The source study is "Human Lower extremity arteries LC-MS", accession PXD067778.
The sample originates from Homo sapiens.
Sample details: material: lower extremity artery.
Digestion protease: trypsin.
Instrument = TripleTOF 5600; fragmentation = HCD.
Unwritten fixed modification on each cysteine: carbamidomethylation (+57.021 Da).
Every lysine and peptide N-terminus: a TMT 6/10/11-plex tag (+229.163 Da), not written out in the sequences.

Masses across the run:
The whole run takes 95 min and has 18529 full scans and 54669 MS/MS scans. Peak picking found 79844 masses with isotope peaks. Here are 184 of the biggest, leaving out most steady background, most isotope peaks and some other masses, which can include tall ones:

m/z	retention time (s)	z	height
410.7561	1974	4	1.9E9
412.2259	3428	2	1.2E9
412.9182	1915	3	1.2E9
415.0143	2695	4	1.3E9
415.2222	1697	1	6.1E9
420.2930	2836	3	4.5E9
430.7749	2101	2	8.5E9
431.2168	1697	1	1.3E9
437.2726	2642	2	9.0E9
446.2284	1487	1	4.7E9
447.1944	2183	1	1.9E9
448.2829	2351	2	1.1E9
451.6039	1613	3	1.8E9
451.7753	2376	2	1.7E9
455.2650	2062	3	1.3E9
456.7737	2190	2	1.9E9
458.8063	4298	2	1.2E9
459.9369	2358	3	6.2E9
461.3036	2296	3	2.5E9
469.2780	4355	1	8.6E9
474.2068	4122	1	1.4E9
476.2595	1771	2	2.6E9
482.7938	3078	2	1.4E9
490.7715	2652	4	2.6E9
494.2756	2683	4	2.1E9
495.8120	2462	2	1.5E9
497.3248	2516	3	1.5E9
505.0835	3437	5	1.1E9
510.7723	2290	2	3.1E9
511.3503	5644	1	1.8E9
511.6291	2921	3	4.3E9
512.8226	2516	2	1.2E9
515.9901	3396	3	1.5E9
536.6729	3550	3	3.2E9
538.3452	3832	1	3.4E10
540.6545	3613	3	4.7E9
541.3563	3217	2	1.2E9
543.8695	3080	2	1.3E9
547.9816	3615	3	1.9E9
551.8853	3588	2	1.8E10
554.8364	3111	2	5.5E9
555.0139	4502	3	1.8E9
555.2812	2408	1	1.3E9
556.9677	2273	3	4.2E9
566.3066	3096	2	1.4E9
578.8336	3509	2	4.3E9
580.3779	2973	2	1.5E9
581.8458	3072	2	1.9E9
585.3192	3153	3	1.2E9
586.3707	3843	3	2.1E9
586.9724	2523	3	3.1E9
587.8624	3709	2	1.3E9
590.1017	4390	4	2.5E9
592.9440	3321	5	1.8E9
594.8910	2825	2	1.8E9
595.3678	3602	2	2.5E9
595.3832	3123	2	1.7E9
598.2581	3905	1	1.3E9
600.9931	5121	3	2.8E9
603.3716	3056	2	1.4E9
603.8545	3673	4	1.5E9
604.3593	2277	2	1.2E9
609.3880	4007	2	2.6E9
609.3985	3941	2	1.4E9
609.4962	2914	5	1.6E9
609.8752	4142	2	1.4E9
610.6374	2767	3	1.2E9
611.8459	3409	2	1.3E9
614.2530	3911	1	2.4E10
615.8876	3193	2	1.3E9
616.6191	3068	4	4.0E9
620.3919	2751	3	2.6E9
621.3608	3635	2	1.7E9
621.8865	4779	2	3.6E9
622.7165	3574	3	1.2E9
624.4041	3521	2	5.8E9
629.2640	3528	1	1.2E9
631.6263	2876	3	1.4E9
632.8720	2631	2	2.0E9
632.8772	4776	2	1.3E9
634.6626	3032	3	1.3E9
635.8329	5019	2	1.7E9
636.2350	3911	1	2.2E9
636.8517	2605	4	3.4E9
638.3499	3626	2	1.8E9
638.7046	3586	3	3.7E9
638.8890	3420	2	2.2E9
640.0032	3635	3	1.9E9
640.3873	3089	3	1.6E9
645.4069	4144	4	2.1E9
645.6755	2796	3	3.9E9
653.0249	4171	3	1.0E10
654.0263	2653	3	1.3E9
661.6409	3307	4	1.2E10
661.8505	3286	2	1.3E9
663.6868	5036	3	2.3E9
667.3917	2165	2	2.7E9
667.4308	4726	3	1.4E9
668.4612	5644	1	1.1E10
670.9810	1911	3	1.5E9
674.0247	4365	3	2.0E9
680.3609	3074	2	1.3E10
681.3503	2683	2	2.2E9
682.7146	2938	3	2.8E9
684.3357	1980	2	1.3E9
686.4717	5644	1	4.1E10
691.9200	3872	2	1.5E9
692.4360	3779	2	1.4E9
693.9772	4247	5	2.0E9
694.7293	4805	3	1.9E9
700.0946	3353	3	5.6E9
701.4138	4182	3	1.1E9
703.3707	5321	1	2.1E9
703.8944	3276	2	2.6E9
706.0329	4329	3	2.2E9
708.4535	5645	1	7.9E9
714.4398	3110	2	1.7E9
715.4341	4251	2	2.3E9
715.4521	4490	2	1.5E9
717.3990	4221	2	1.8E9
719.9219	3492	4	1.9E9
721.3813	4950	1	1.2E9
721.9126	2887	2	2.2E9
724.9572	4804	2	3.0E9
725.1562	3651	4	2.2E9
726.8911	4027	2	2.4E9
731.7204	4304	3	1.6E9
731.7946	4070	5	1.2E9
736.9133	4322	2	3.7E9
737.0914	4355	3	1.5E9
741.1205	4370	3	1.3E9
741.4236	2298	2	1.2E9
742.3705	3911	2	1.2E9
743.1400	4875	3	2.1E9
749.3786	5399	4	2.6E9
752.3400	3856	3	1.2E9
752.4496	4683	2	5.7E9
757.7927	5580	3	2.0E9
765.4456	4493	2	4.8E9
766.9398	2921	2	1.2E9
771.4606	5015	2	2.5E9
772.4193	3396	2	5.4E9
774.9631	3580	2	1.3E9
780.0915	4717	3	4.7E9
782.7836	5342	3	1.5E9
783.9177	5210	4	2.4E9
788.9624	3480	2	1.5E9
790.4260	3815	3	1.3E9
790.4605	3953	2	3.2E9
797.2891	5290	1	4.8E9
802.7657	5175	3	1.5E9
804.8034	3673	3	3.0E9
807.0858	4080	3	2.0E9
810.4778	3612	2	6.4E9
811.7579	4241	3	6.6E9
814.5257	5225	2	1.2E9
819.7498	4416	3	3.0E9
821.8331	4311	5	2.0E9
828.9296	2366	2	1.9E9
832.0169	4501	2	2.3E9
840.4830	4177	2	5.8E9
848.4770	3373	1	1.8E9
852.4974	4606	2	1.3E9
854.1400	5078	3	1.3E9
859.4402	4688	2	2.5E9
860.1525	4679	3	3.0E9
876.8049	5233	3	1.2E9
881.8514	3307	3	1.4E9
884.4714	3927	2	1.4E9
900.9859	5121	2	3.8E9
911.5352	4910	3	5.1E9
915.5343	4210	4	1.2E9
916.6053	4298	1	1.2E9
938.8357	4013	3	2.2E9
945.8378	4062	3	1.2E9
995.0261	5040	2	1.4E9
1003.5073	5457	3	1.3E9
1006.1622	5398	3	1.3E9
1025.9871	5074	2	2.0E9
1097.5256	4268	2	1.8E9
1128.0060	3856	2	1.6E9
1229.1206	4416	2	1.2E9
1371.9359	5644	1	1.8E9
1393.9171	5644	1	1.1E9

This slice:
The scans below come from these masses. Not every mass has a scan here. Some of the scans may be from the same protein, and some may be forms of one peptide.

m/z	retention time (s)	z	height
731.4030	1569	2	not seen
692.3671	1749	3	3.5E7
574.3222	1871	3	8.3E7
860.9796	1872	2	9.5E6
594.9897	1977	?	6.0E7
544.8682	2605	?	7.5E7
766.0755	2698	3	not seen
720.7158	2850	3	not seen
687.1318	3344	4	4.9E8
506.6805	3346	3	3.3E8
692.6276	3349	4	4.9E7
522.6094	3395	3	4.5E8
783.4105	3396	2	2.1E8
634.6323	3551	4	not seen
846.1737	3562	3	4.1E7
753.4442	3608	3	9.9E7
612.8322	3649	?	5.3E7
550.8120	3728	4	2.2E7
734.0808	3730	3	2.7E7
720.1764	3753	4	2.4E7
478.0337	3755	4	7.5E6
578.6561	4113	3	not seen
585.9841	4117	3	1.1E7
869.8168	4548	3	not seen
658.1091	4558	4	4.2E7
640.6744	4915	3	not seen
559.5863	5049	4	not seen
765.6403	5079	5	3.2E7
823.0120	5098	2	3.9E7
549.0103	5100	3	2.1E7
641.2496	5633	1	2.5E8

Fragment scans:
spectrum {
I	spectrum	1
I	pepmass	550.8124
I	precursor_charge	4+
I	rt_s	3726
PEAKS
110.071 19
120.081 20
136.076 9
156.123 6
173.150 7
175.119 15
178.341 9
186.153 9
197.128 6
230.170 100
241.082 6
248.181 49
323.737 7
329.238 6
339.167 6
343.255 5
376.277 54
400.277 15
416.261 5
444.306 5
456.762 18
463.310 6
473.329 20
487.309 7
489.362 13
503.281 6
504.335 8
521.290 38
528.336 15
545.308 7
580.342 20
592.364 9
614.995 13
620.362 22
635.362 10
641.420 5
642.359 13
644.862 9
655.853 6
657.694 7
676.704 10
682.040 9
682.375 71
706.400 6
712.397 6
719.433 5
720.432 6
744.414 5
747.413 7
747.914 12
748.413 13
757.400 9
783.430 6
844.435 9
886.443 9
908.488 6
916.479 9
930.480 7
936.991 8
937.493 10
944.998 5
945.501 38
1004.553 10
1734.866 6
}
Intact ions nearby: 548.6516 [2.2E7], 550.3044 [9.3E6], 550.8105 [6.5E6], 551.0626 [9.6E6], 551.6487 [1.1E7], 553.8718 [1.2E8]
Labelled peaks: {"376.277": "y1 +K", "504.335": "y2 +Q", "521.290": "y7^2+", "580.342": "b6^2+", "655.853": "b7^2+ +E[Cation:Na]", "712.397": "b8^2+ +L", "747.914": "b9^2+ +A", "783.430": "b10^2+ +A", "487.309": "y2-NH3", "230.170": "tag ion", "748.413": "b9^2+ isotope"}
Proposed peptide: SKQLEDELAAMQK, carrying a sodium ion in place of a proton (+21.982 Da) at an undetermined site
Chance of being right: 0.90
From: Tropomyosin alpha-3 chain (TPM3, P06753)

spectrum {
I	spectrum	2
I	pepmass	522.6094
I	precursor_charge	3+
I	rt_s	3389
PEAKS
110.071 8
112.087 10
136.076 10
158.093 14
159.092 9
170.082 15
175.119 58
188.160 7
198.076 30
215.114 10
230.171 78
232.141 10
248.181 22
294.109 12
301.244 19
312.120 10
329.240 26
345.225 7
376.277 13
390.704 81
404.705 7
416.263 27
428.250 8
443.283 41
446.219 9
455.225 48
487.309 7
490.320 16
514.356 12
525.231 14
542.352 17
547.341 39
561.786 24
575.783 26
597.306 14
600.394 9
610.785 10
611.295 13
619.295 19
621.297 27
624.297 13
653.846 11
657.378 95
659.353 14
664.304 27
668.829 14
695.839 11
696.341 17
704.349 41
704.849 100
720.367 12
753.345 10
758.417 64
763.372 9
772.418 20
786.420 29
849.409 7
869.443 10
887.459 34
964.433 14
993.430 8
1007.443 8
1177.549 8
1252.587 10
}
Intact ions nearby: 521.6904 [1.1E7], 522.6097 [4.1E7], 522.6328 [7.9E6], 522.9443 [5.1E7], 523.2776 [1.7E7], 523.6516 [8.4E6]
Labelled peaks: {"175.119": "y1 +R", "232.141": "y2 +G", "345.225": "y3 +L", "416.263": "y4 +A", "390.704": "y8^2+", "455.225": "y9^2+ +E", "619.295": "y12^2+ +NVD", "329.240": "b1 +V", "443.283": "b2 +N", "542.352": "b3 +V", "657.378": "b4 +D", "786.420": "b5 +E", "158.093": "y1-NH3", "215.114": "y2-NH3", "664.304": "y7-NH3", "763.372": "y8-NH3", "446.219": "y9-H2O^2+", "1007.443": "y10-NH3", "610.785": "y12-NH3^2+", "301.244": "a1", "514.356": "a3", "112.087": "imm. R-NH3", "230.171": "tag ion"}
Proposed peptide: VNVDEVGGEALGR with a sodium ion in place of a proton (+21.982 Da); the site is not settled
Chance of being right: 0.90
From: Hemoglobin subunit beta (HBB, P68871) (or a close relative)

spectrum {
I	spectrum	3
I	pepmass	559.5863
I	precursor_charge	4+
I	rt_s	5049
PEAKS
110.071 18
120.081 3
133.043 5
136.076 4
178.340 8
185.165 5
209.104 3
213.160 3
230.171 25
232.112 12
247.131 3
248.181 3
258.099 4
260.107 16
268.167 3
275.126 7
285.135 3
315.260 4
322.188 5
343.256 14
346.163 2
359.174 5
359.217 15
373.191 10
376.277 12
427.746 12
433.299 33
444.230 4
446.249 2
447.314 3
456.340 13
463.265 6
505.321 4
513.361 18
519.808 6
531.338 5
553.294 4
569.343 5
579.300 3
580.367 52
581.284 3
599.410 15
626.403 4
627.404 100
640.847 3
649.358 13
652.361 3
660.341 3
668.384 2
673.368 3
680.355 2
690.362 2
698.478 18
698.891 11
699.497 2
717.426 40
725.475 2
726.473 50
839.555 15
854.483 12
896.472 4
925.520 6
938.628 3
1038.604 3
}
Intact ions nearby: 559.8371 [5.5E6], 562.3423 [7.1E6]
Labelled peaks: {"376.277": "y1 +K", "433.299": "y2 +G", "580.367": "y3 +F", "717.426": "y4 +H", "359.217": "y4^2+", "854.483": "y5 +H", "427.746": "y5^2+", "925.520": "y6 +A", "463.265": "y6^2+", "1038.604": "y7 +L", "519.808": "y7^2+", "569.343": "y8^2+ +V", "649.358": "y9^2+ +C", "698.891": "y10^2+ +V", "343.256": "b1 +L", "456.340": "b2 +L", "513.361": "b3 +G", "627.404": "b4 +N", "726.473": "b5 +V", "839.555": "b6 +L", "938.628": "b7 +V", "640.847": "y9-NH3^2+", "315.260": "a1", "599.410": "a4", "698.478": "a5", "185.165": "internal-VL-CO", "209.104": "internal-AH", "213.160": "internal-VL", "232.112": "internal-VC-CO", "247.131": "internal-HH-CO", "260.107": "internal-VC", "275.126": "internal-HH", "285.135": "internal-HF", "322.188": "internal-LAH", "346.163": "internal-AHH", "359.174": "internal-VCV", "373.191": "internal-LVC", "444.230": "internal-CVLA", "110.071": "imm. H", "120.081": "imm. F", "133.043": "imm. C(cam)", "230.171": "tag ion"}
Proposed peptide: LLGNVLVCVLAHHFGK
Chance of being right: 0.99
From: Hemoglobin subunit beta (HBB, P68871) (or a close relative)

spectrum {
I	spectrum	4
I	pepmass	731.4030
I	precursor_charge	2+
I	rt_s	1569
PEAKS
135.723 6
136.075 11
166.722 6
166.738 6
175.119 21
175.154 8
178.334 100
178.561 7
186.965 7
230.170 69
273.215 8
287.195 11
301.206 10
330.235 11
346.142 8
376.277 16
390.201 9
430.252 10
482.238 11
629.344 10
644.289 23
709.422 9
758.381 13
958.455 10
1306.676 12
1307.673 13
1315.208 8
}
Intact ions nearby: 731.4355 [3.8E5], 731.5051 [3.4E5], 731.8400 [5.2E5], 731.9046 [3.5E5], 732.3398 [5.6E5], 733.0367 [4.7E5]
Labelled peaks: {"376.277": "y1 +K", "301.206": "b1 +A", "430.252": "b2 +E", "629.344": "b4 +QA", "758.381": "b5 +E", "958.455": "b7 +AE", "273.215": "a1", "230.170": "tag ion"}
Proposed peptide: AEQAEAEQK
Chance of being right: 0.99
From: Tropomyosin alpha-3 chain (TPM3, P06753)

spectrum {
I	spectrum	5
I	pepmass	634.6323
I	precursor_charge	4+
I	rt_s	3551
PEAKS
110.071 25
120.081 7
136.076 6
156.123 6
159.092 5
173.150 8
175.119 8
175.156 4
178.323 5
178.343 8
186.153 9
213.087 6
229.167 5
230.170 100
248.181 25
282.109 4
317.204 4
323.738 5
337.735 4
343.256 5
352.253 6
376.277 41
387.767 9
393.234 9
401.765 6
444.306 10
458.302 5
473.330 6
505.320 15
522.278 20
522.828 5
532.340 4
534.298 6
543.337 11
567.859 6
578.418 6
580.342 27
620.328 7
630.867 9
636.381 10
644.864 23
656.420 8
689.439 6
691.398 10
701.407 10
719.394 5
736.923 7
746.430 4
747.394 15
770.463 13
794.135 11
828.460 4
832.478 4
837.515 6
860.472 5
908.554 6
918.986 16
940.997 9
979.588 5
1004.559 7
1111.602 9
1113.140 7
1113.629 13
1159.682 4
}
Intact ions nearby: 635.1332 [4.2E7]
Labelled peaks: {"376.277": "y1 +K", "532.340": "y5^2+", "567.859": "y6^2+ +A", "746.430": "y9^2+ +DEL", "317.204": "b1 +S", "337.735": "b2^2+ +K", "401.765": "b3^2+ +Q", "458.302": "b4^2+ +L", "522.828": "b5^2+ +E", "1159.682": "b6 +D", "580.342": "b6^2+", "644.864": "b7^2+ +E", "701.407": "b8^2+ +L", "736.923": "b9^2+ +A", "230.170": "tag ion"}
Proposed peptide: SKQLEDELAAMQKK
Chance of being right: 0.99
From: Tropomyosin alpha-3 chain (TPM3, P06753)

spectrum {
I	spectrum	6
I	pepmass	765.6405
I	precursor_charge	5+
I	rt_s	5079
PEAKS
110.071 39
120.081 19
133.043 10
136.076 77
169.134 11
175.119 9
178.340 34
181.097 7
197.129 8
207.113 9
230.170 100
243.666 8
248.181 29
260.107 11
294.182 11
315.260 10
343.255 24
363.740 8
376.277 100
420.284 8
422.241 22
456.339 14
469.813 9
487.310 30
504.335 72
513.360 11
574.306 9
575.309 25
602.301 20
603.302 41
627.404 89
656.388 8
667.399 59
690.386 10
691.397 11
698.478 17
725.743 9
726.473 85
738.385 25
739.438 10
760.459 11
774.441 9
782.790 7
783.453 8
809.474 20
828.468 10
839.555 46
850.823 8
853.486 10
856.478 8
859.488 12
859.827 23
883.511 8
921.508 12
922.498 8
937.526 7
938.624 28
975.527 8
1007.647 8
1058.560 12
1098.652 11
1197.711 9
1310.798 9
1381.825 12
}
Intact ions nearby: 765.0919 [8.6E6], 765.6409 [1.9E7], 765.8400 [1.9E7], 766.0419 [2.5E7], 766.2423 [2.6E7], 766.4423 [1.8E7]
Compared with scan 3, the neutral mass is about 1588.85 Da heavier. Recurring here: scan 3's b1, b2, b3, b4, b5, b6, b7 and y1.
Labelled peaks: {"376.277": "y1 +K", "504.335": "y2 +Q", "667.399": "y3 +Y", "809.474": "y5 +AA", "937.526": "y6 +Q", "343.255": "b1 +L", "456.339": "b2 +L", "513.360": "b3 +G", "627.404": "b4 +N", "726.473": "b5 +V", "839.555": "b6 +L", "938.624": "b7 +V", "1098.652": "b8 +C", "1197.711": "b9 +V", "1310.798": "b10 +L", "782.790": "b17^3+", "487.310": "y2-NH3", "315.260": "a1", "698.478": "a5", "169.134": "internal-PV-CO", "197.129": "internal-PV", "260.107": "internal-VC", "294.182": "internal-PPV", "422.241": "internal-PPVQ", "691.397": "internal-FGKE", "110.071": "imm. H", "120.081": "imm. F", "133.043": "imm. C(cam)", "136.076": "imm. Y", "230.170": "tag ion"}
Proposed peptide: LLGNVLVCVLAHHFGKEFTPPVQAAYQK
Chance of being right: 0.99
From: Hemoglobin subunit beta (HBB, P68871) (or a close relative)

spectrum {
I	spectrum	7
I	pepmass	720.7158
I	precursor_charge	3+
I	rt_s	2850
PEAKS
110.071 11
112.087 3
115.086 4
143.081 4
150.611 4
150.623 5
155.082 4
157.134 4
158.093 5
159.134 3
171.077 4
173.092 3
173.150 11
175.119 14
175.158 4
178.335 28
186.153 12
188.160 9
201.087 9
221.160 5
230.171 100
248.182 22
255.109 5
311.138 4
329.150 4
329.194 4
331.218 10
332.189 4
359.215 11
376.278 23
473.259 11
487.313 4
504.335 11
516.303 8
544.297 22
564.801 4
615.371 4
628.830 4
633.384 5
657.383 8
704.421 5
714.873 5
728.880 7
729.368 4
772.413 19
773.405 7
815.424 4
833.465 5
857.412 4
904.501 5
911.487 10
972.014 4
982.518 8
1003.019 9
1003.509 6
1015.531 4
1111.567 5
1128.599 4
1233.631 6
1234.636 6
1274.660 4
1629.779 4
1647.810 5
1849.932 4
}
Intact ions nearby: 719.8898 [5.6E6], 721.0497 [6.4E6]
Labelled peaks: {"376.278": "y1 +K", "504.335": "y2 +Q", "633.384": "y3 +E", "704.421": "y4 +A", "833.465": "y5 +E", "904.501": "y6 +A", "359.215": "b1 +E", "473.259": "b2 +N", "544.297": "b3 +A", "657.383": "b4 +L", "772.413": "b5 +D", "1128.599": "b8 +RAE", "564.801": "b8^2+", "628.830": "b9^2+ +Q", "728.880": "b11^2+ +AE", "487.313": "y2-NH3", "615.371": "y3-H2O", "1015.531": "y7-NH3", "911.487": "b6-NH3", "982.518": "b7-NH3", "1111.567": "b8-NH3", "331.218": "a1", "516.303": "a3", "311.138": "internal-AEQ-H2O", "329.150": "internal-AEQ", "112.087": "imm. R-NH3", "230.171": "tag ion"}
Proposed peptide: ENALDRAEQAEAEQK
Chance of being right: 0.99
From: Tropomyosin alpha-3 chain (TPM3, P06753)

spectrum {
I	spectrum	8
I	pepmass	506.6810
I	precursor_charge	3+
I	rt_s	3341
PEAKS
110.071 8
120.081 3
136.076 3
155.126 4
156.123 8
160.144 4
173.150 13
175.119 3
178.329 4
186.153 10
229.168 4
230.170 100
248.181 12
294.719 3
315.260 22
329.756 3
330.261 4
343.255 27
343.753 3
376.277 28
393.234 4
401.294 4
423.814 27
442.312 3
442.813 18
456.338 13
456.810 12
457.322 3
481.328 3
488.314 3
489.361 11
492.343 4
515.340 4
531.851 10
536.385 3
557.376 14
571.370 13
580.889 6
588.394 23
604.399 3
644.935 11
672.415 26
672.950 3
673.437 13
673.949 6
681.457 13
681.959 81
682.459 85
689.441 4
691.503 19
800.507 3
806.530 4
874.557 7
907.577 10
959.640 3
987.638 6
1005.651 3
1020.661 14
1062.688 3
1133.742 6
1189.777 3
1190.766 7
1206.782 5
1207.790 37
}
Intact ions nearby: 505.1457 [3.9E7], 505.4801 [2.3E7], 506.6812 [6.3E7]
Labelled peaks: {"376.277": "y1 +K", "489.361": "y2 +L", "423.814": "y3^2+ +K", "481.328": "y4^2+ +D", "1062.688": "y5 +T", "531.851": "y5^2+", "588.394": "y6^2+ +L", "343.255": "b1 +I", "456.338": "b2 +L", "672.415": "b4 +TD", "515.340": "b5^2+ +K", "315.260": "a1", "230.170": "tag ion"}
Proposed peptide: ILTDKLK
Chance of being right: 0.99
From: Tropomyosin alpha-3 chain (TPM3, P06753)

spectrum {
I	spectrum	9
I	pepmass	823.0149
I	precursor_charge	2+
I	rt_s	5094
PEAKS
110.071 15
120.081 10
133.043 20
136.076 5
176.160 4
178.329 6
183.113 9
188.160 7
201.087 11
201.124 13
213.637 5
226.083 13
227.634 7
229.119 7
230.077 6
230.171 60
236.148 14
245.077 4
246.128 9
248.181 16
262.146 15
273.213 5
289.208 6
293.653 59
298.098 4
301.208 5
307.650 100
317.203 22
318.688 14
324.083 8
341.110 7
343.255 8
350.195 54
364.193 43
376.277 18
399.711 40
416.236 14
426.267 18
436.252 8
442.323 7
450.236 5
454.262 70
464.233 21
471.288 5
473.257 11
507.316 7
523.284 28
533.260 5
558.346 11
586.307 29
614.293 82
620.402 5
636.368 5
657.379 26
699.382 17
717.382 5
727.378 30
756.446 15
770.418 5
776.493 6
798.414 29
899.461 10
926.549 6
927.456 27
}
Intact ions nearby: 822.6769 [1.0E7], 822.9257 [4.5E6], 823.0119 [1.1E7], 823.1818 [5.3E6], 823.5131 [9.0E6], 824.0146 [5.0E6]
Labelled peaks: {"376.277": "y1 +K", "507.316": "y2 +M", "620.402": "y3 +L", "776.493": "y5 +GV", "301.208": "b1 +A", "416.236": "b2 +D", "473.257": "b3 +G", "657.379": "b5 +LA", "756.446": "b6 +V", "926.549": "b8 +IG", "273.213": "a1", "230.171": "tag ion"}
Proposed peptide: ADGLAVIGVLMK
Chance of being right: 0.90
From: Carbonic anhydrase 1 (CA1, P00915)

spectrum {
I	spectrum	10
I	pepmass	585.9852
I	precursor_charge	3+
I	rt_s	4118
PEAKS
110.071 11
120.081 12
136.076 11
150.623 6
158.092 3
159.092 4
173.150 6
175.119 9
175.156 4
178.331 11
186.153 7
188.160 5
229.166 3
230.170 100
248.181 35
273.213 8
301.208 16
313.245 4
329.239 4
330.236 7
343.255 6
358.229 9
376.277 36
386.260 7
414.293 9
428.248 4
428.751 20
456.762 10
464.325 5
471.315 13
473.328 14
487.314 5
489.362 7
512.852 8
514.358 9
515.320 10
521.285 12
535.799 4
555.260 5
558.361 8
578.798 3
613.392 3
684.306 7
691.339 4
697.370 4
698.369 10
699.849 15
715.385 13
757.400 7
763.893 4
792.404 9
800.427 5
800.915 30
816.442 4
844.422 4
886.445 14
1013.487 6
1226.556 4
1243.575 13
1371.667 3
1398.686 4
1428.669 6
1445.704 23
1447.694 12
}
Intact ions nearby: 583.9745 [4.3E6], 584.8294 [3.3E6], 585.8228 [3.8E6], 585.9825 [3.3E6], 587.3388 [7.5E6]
Labelled peaks: -
Proposed peptide: unknown

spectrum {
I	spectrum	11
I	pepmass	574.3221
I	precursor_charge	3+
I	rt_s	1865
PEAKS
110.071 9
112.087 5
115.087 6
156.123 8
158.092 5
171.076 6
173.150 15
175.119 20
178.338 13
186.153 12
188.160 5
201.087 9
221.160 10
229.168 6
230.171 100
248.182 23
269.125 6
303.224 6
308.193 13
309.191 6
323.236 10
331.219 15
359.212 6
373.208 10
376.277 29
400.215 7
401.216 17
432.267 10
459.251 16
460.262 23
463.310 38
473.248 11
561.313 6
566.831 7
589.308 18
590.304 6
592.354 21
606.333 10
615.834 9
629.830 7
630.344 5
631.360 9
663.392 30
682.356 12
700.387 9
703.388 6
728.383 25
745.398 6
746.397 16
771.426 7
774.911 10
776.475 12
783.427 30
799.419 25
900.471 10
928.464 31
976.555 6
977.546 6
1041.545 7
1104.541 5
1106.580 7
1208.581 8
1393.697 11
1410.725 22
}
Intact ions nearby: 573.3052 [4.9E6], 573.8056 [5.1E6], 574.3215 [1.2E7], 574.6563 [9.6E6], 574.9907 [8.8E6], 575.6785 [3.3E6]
Labelled peaks: {"376.277": "y1 +K", "463.310": "y2 +S", "592.354": "y3 +E", "663.392": "y4 +A", "776.475": "y5 +L", "976.555": "y7 +AE", "566.831": "y8^2+ +R", "631.360": "y9^2+ +E", "331.219": "b1 +T", "460.262": "b2 +E", "589.308": "b3 +E", "373.208": "b4^2+ +R", "473.248": "b6^2+ +AE", "629.830": "b9^2+ +LAE", "728.383": "b4-NH3", "799.419": "b5-NH3", "400.215": "b5-NH3^2+", "928.464": "b6-NH3", "1041.545": "b7-NH3", "303.224": "a1", "432.267": "a2", "561.313": "a3", "201.087": "internal-AE", "112.087": "imm. R-NH3", "230.171": "tag ion"}
Proposed peptide: TEERAELAESK
Chance of being right: 0.99
From: Tropomyosin alpha-3 chain (TPM3, P06753)

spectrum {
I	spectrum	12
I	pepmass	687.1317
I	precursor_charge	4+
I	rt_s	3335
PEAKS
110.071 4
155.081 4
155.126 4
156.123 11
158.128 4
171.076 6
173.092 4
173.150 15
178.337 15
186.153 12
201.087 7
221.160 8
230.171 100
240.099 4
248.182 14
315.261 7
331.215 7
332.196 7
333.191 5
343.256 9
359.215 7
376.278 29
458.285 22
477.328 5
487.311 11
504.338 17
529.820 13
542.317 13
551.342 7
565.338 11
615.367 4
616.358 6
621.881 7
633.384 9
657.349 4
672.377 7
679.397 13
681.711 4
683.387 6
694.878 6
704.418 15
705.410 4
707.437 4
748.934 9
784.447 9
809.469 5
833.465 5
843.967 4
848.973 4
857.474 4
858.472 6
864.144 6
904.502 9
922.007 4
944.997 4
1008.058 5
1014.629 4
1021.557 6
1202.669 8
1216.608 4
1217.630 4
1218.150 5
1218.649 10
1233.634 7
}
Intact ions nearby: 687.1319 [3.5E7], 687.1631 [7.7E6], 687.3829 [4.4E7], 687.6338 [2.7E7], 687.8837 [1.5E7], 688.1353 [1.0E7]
Against scan 7, this peptide measures about 585.37 Da heavier. The peaks in common include scan 7's y1, y2, y3, y4, y5 and y6. Shifted by that mass, divided by the ion's charge: scan 7's b11^2+ to 1021.557 (b14^2+ here).
Labelled peaks: {"376.278": "y1 +K", "504.338": "y2 +Q", "633.384": "y3 +E", "704.418": "y4 +A", "833.465": "y5 +E", "904.502": "y6 +A", "694.878": "y10^2+", "343.256": "b1 +L", "458.285": "b2 +D", "529.820": "b5^2+ +KEN", "565.338": "b6^2+ +A", "621.881": "b7^2+ +L", "679.397": "b8^2+ +D", "1021.557": "b14^2+", "487.311": "y2-NH3", "615.367": "y3-H2O", "616.358": "y3-NH3", "748.934": "b9-NH3^2+", "784.447": "b10-NH3^2+", "848.973": "b11-NH3^2+", "315.261": "a1", "230.171": "tag ion"}
Proposed peptide: LDKENALDRAEQAEAEQK
Chance of being right: 0.99
From: Tropomyosin alpha-3 chain (TPM3, P06753)

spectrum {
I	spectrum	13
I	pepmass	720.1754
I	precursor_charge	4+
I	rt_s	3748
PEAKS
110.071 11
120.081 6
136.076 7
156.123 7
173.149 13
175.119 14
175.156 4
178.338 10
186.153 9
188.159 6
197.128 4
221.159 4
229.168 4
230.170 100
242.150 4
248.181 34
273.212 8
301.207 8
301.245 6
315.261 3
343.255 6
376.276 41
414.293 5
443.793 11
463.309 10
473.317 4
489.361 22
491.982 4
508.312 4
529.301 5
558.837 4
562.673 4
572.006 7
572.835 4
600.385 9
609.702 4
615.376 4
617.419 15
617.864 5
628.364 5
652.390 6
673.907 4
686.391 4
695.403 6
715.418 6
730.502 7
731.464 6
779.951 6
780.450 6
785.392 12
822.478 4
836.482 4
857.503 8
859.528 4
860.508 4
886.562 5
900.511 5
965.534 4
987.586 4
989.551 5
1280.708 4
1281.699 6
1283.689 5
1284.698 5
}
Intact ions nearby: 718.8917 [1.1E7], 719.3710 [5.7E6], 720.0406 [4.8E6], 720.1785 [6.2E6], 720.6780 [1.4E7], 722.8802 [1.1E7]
Labelled peaks: {"376.276": "y1 +K", "489.361": "y2 +L", "617.419": "y3 +Q", "730.502": "y4 +I", "615.376": "y8^2+", "301.207": "b1 +A", "414.293": "b2 +L", "443.793": "b4^2+ +KD", "508.312": "b5^2+ +E", "572.835": "b6^2+ +E", "600.385": "y3-NH3", "273.212": "a1", "715.418": "internal-LKDE", "230.170": "tag ion"}
Proposed peptide: ALKDEEKM[Oxidation]ELQEIQLK
Chance of being right: 0.99
From: Tropomyosin alpha-3 chain (TPM3, P06753)

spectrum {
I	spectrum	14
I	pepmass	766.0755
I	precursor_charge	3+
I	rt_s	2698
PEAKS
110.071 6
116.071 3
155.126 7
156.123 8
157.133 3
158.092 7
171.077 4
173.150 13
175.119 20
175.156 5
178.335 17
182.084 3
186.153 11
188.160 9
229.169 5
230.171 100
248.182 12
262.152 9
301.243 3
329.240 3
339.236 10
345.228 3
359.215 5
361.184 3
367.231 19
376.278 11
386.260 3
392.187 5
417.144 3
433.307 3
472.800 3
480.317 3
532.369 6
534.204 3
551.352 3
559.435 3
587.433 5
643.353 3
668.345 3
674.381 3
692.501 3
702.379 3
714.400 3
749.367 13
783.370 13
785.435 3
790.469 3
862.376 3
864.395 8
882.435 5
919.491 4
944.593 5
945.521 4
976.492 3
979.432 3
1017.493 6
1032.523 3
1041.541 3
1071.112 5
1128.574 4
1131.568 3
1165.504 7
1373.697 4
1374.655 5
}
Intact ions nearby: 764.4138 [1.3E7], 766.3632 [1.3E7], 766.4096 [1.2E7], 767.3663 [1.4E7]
Labelled peaks: {"175.119": "y1 +R", "345.228": "y3 +VA", "367.231": "b1 +H", "480.317": "b2 +I", "551.352": "b3 +A", "702.379": "b4 +E[Cation:Na]", "1017.493": "b7 +EAD", "976.492": "b12^2+", "158.092": "y1-NH3", "339.236": "a1", "674.381": "a4", "110.071": "imm. H", "230.171": "tag ion"}
Proposed peptide: HIAEEADRKYEEVAR, carrying a sodium ion in place of a proton (+21.982 Da) at an undetermined site
Chance of being right: 0.90
From: Tropomyosin alpha-3 chain (TPM3, P06753) (or a close relative)

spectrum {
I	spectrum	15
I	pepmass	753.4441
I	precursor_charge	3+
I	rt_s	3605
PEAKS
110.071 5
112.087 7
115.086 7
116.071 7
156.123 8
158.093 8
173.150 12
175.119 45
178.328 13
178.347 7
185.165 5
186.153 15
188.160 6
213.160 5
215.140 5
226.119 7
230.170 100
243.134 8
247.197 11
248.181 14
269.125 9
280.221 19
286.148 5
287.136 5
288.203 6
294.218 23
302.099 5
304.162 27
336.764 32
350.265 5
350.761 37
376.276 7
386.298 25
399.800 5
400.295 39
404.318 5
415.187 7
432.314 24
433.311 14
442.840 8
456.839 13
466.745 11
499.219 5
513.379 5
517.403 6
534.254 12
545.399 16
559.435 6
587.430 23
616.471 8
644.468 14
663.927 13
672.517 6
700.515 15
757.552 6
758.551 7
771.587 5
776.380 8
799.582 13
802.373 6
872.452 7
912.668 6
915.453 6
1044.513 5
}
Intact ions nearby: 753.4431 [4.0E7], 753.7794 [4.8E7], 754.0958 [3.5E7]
Labelled peaks: {"175.119": "y1 +R", "304.162": "y2 +E", "534.254": "y4 +TE", "466.745": "y7^2+ +LER", "587.430": "b1 +K", "294.218": "b1^2+", "700.515": "b2 +L", "350.761": "b2^2+", "799.582": "b3 +V", "400.295": "b3^2+", "912.668": "b4 +I", "456.839": "b4^2+", "513.379": "b5^2+ +I", "663.927": "b8^2+ +EGD", "158.093": "y1-NH3", "287.136": "y2-NH3", "802.373": "y6-NH3", "915.453": "y7-NH3", "559.435": "a1", "672.517": "a2", "771.587": "a3", "185.165": "internal-LV-CO", "213.160": "internal-LV", "215.140": "internal-IE-CO", "243.134": "internal-IE", "302.099": "internal-EGD", "415.187": "internal-IEGD", "112.087": "imm. R-NH3", "230.170": "tag ion"}
Proposed peptide: KLVIIEGDLERTEER
Chance of being right: 0.99
From: Tropomyosin alpha-3 chain (TPM3, P06753)

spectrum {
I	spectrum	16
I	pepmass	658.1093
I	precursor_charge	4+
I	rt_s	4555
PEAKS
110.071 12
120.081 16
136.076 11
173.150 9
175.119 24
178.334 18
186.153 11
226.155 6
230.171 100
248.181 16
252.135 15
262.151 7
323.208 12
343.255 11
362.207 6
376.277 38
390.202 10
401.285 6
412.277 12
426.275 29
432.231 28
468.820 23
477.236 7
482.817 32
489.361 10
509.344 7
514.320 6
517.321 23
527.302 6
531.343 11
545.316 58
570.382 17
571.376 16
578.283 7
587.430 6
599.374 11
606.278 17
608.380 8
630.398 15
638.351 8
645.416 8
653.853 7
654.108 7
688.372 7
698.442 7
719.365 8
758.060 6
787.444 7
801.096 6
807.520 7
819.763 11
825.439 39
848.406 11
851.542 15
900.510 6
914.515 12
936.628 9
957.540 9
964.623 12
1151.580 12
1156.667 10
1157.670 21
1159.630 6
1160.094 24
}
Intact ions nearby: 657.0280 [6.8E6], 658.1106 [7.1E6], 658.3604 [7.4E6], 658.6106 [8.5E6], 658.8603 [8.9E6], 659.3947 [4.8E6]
Labelled peaks: {"376.277": "y1 +K", "489.361": "y2 +L", "390.202": "b1 +C", "477.236": "b2 +S", "606.278": "b3 +E", "719.365": "b4 +L", "848.406": "b5 +E", "362.207": "a1", "578.283": "a3", "653.853": "precursor-NH3^4+", "230.171": "tag ion", "654.108": "precursor-NH3^4+ isotope"}
Proposed peptide: CSELEEELKNVTNNLK with a sodium ion in place of a proton (+21.982 Da); the site is not settled
Chance of being right: 0.40
Also possible: anything else [0.60]
From: Tropomyosin alpha-3 chain (TPM3, P06753), if the peptide is right

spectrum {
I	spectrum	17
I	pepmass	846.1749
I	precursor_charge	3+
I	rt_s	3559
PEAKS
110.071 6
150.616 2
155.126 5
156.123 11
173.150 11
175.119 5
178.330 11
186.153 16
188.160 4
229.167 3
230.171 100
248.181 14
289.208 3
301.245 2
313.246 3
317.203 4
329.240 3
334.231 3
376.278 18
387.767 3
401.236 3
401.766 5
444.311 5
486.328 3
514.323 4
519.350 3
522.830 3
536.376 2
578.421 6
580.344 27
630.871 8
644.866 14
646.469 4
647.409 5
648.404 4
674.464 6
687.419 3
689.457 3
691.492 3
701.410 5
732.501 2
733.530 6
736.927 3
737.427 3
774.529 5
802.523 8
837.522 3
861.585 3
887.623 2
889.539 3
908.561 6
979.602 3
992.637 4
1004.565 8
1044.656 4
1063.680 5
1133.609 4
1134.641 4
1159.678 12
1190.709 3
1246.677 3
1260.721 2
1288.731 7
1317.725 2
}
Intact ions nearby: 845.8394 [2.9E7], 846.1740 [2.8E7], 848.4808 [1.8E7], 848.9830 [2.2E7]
Labelled peaks: {"376.278": "y1 +K", "733.530": "y2 +K", "992.637": "y4 +MQ", "1063.680": "y5 +A", "317.203": "b1 +S", "674.464": "b2 +K", "802.523": "b3 +Q", "401.766": "b3^2+", "1044.656": "b5 +LE", "522.830": "b5^2+", "1159.678": "b6 +D", "580.344": "b6^2+", "1288.731": "b7 +E", "644.866": "b7^2+", "701.410": "b8^2+ +L", "736.927": "b9^2+ +A", "737.427": "y9-H2O^2+", "289.208": "a1", "646.469": "a2", "774.529": "a3", "1260.721": "a7", "230.171": "tag ion"}
Proposed peptide: SKQLEDELAAMQKK with an M+1 precursor
Chance of being right: 0.99
From: Tropomyosin alpha-3 chain (TPM3, P06753)

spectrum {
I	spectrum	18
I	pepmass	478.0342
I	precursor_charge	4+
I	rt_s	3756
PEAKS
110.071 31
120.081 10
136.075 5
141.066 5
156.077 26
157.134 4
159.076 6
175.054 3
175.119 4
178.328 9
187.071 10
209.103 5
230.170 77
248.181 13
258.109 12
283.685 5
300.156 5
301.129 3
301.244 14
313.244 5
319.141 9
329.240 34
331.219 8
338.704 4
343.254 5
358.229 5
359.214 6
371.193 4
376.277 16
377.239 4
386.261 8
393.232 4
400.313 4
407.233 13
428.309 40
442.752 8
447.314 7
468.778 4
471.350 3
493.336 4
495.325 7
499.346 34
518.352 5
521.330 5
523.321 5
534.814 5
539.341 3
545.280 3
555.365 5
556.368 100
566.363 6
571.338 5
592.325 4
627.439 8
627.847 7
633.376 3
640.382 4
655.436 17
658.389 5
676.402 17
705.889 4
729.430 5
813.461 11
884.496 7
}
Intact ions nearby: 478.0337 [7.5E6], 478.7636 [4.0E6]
Labelled peaks: {"156.077": "y1 +H", "319.141": "y2 +Y", "676.402": "y3 +K", "338.704": "y3^2+", "813.461": "y4 +H", "407.233": "y4^2+", "884.496": "y5 +A", "442.752": "y5^2+", "534.814": "y7^2+ +AL", "592.325": "y8^2+ +N[Deamidated]", "627.847": "y9^2+ +A", "705.889": "y11^2+ +GV", "329.240": "b1 +V", "428.309": "b2 +V", "499.346": "b3 +A", "556.368": "b4 +G", "655.436": "b5 +V", "301.129": "y2-H2O", "658.389": "y3-H2O", "301.244": "a1", "400.313": "a2", "471.350": "a3", "627.439": "a5", "159.076": "internal-AN[Deamidated]-CO", "187.071": "internal-AN[Deamidated]", "209.103": "internal-AH", "258.109": "internal-AN[Deamidated]A", "300.156": "internal-N[Deamidated]AL", "371.193": "internal-AN[Deamidated]AL", "493.336": "internal-KY-CO", "495.325": "internal-HK", "521.330": "internal-KY", "566.363": "internal-AHK", "729.430": "internal-AHKY", "110.071": "imm. H", "136.075": "imm. Y", "230.170": "tag ion"}
Proposed peptide: VVAGVAN[Deamidated]ALAHKYH
Chance of being right: 0.98
From: Hemoglobin subunit beta (HBB, P68871) (or a close relative)

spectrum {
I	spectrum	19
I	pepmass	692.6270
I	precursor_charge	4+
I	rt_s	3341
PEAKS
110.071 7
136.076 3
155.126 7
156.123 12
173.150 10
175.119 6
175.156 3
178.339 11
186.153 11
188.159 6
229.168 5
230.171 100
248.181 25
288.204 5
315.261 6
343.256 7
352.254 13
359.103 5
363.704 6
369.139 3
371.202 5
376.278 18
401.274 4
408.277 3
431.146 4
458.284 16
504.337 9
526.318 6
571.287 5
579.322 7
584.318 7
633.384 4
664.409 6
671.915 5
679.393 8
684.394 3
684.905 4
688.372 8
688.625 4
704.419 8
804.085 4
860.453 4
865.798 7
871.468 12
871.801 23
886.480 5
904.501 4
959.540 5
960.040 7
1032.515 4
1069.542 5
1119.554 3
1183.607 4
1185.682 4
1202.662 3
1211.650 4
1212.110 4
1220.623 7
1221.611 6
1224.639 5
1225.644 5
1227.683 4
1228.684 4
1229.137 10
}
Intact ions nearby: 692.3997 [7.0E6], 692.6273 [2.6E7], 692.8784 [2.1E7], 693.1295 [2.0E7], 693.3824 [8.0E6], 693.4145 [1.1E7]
Labelled peaks: -
Proposed peptide: not identified

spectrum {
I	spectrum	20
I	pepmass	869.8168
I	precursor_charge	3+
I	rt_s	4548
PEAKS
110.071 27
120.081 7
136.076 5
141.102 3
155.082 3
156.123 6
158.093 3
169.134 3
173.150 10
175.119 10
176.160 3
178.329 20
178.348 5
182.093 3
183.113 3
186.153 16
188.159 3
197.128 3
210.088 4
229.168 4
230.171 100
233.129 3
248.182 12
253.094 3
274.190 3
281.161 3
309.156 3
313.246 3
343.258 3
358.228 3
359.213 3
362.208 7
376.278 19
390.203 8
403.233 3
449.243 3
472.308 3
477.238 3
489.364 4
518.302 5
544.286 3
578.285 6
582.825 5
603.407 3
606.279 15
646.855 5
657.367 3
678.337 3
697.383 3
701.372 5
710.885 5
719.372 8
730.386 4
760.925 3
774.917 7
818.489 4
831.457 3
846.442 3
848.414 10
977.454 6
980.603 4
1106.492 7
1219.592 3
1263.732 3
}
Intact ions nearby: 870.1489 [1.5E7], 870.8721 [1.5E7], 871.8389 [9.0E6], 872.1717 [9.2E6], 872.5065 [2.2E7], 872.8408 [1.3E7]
Labelled peaks: {"376.278": "y1 +K", "489.364": "y2 +L", "603.407": "y3 +N", "818.489": "y5 +TN", "390.203": "b1 +C", "477.238": "b2 +S", "606.279": "b3 +E", "719.372": "b4 +L", "848.414": "b5 +E", "977.454": "b6 +E", "1106.492": "b7 +E", "1219.592": "b8 +L", "362.208": "a1", "449.243": "a2", "578.285": "a3", "230.171": "tag ion"}
Proposed peptide: CSELEEELKNVTNNLK
Chance of being right: 0.99
From: Tropomyosin alpha-3 chain (TPM3, P06753)

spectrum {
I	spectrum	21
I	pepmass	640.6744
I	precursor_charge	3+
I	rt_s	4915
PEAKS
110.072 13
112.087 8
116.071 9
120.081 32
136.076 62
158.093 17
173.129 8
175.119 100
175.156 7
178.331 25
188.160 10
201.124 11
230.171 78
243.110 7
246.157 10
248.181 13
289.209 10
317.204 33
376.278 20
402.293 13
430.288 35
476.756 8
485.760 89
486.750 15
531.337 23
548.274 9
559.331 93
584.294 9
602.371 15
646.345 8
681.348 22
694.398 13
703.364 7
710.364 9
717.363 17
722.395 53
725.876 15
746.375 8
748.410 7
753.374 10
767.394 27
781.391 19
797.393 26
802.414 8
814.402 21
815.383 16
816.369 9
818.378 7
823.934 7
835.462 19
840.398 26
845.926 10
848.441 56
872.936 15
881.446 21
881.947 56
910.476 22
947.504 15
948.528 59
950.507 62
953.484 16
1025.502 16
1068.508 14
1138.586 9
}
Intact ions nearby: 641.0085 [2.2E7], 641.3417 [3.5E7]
Labelled peaks: -
Proposed peptide: not identified

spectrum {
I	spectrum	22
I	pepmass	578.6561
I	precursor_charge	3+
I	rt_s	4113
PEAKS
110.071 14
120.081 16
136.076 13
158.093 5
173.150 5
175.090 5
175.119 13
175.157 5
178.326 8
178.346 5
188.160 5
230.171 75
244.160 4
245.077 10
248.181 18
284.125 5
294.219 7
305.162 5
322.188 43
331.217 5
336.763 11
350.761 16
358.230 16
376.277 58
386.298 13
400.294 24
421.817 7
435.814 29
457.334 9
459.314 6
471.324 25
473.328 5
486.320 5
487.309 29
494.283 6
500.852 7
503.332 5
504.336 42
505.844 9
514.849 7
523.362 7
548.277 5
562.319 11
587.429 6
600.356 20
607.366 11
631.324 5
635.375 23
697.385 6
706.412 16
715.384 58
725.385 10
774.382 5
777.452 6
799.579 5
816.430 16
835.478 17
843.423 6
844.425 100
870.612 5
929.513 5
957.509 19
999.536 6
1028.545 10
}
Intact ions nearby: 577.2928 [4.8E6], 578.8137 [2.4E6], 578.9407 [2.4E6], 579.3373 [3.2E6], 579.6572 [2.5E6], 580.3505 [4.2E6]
Labelled peaks: {"376.277": "y1 +K", "504.336": "y2 +Q", "635.375": "y3 +M", "706.412": "y4 +A", "777.452": "y5 +A", "358.230": "b1 +Q", "600.356": "b3 +LE", "715.384": "b4 +D", "844.425": "b5 +E", "957.509": "b6 +L", "1028.545": "b7 +A", "487.309": "y2-NH3", "244.160": "y2-NH3^2+", "816.430": "a5", "929.513": "a6", "245.077": "internal-ED", "230.171": "tag ion"}
Proposed peptide: QLEDELAAMQK
Chance of being right: 0.99
From: Tropomyosin alpha-3 chain (TPM3, P06753)

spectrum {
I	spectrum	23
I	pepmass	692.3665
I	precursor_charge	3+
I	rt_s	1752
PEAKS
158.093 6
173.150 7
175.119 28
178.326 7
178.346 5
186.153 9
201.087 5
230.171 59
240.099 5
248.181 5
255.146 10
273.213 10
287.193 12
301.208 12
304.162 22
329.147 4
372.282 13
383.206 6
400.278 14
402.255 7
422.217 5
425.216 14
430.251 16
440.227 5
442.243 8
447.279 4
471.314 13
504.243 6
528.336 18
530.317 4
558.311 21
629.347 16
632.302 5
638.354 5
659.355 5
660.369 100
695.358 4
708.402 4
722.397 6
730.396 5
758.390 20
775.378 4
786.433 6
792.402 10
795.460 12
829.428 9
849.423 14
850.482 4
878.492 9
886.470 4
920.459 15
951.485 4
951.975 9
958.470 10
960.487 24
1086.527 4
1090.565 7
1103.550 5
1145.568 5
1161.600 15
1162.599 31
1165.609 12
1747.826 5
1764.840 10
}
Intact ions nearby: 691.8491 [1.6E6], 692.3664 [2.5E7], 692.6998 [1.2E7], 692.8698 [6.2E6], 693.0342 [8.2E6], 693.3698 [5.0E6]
Compared with scan 4, this peptide measures about 613.29 Da heavier. Recurring here: that scan's b1, b2, b4, b5 and b7.
Labelled peaks: {"175.119": "y1 +R", "304.162": "y2 +E", "504.243": "y4 +AE", "632.302": "y5 +Q", "659.355": "y9^2+", "301.208": "b1 +A", "430.251": "b2 +E", "558.311": "b3 +Q", "629.347": "b4 +A", "758.390": "b5 +E", "829.428": "b6 +A", "958.470": "b7 +E", "1086.527": "b8 +Q", "722.397": "b9^2+ +K", "786.433": "b10^2+ +Q", "886.470": "b12^2+ +AE", "158.093": "y1-NH3", "273.213": "a1", "402.255": "a2", "530.317": "a3", "730.396": "a5", "329.147": "internal-EQA", "230.171": "tag ion"}
Proposed peptide: AEQAEAEQKQAEER
Chance of being right: 0.99
From: Tropomyosin alpha-3 chain (TPM3, P06753)

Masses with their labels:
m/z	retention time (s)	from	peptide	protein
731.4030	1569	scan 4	AEQAEAEQK	TPM3
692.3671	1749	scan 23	AEQAEAEQKQAEER	TPM3
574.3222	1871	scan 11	TEERAELAESK	TPM3
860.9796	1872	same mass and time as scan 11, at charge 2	TEERAELAESK	TPM3
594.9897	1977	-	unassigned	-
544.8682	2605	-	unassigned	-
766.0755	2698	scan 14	HIAEEADRKYEEVAR, carrying a sodium ion in place of a proton (+21.982 Da) at an undetermined site	TPM3 (or a close relative)
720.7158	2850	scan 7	ENALDRAEQAEAEQK	TPM3
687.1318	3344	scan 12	LDKENALDRAEQAEAEQK	TPM3
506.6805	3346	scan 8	ILTDKLK	TPM3
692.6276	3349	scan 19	unassigned	-
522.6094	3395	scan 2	VNVDEVGGEALGR plus a sodium ion in place of a proton (+21.982 Da), site not determined	HBB (or a close relative)
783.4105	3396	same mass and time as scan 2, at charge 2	VNVDEVGGEALGR, carrying a sodium ion in place of a proton (+21.982 Da) at an undetermined site	HBB (or a close relative)
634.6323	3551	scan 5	SKQLEDELAAMQKK	TPM3
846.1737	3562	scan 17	SKQLEDELAAMQKK with an M+1 precursor	TPM3
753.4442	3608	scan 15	KLVIIEGDLERTEER	TPM3
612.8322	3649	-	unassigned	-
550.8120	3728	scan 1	SKQLEDELAAMQK with a sodium ion in place of a proton (+21.982 Da) (unlocalised)	TPM3
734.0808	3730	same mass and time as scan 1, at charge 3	SKQLEDELAAMQK, carrying a sodium ion in place of a proton (+21.982 Da) at an undetermined site	TPM3
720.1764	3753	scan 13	ALKDEEKM[Oxidation]ELQEIQLK	TPM3
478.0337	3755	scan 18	VVAGVAN[Deamidated]ALAHKYH	HBB (or a close relative)
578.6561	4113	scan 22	QLEDELAAMQK	TPM3
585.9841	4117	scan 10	unassigned	-
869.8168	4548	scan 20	CSELEEELKNVTNNLK	TPM3
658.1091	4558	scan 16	CSELEEELKNVTNNLK and a sodium ion in place of a proton (+21.982 Da), position not fixed by the fragments (only a guess)	TPM3, if the peptide is right
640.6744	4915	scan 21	unassigned	-
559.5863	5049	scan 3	LLGNVLVCVLAHHFGK	HBB (or a close relative)
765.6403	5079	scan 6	LLGNVLVCVLAHHFGKEFTPPVQAAYQK	HBB (or a close relative)
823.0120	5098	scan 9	ADGLAVIGVLMK	CA1
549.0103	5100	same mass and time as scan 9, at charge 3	ADGLAVIGVLMK	CA1
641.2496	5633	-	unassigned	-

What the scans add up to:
- Scans 1, 4, 5, 7, 8, 11, 12, 13, 14, 15, 17, 20, 22 and 23: 13 peptides of Tropomyosin alpha-3 chain (TPM3, P06753). These scans cover residues 14-50, 135-150, 154-206 and 228-234 of its 285 residues. 1 of the peptides could also come from a close relative. Scan 16 may belong here too.
- Scans 2, 3, 6 and 18: 4 peptides of Hemoglobin subunit beta (HBB, P68871). These scans cover residues 19-31 and 106-147 of its 147 residues. 1 of the peptides could also come from a close relative.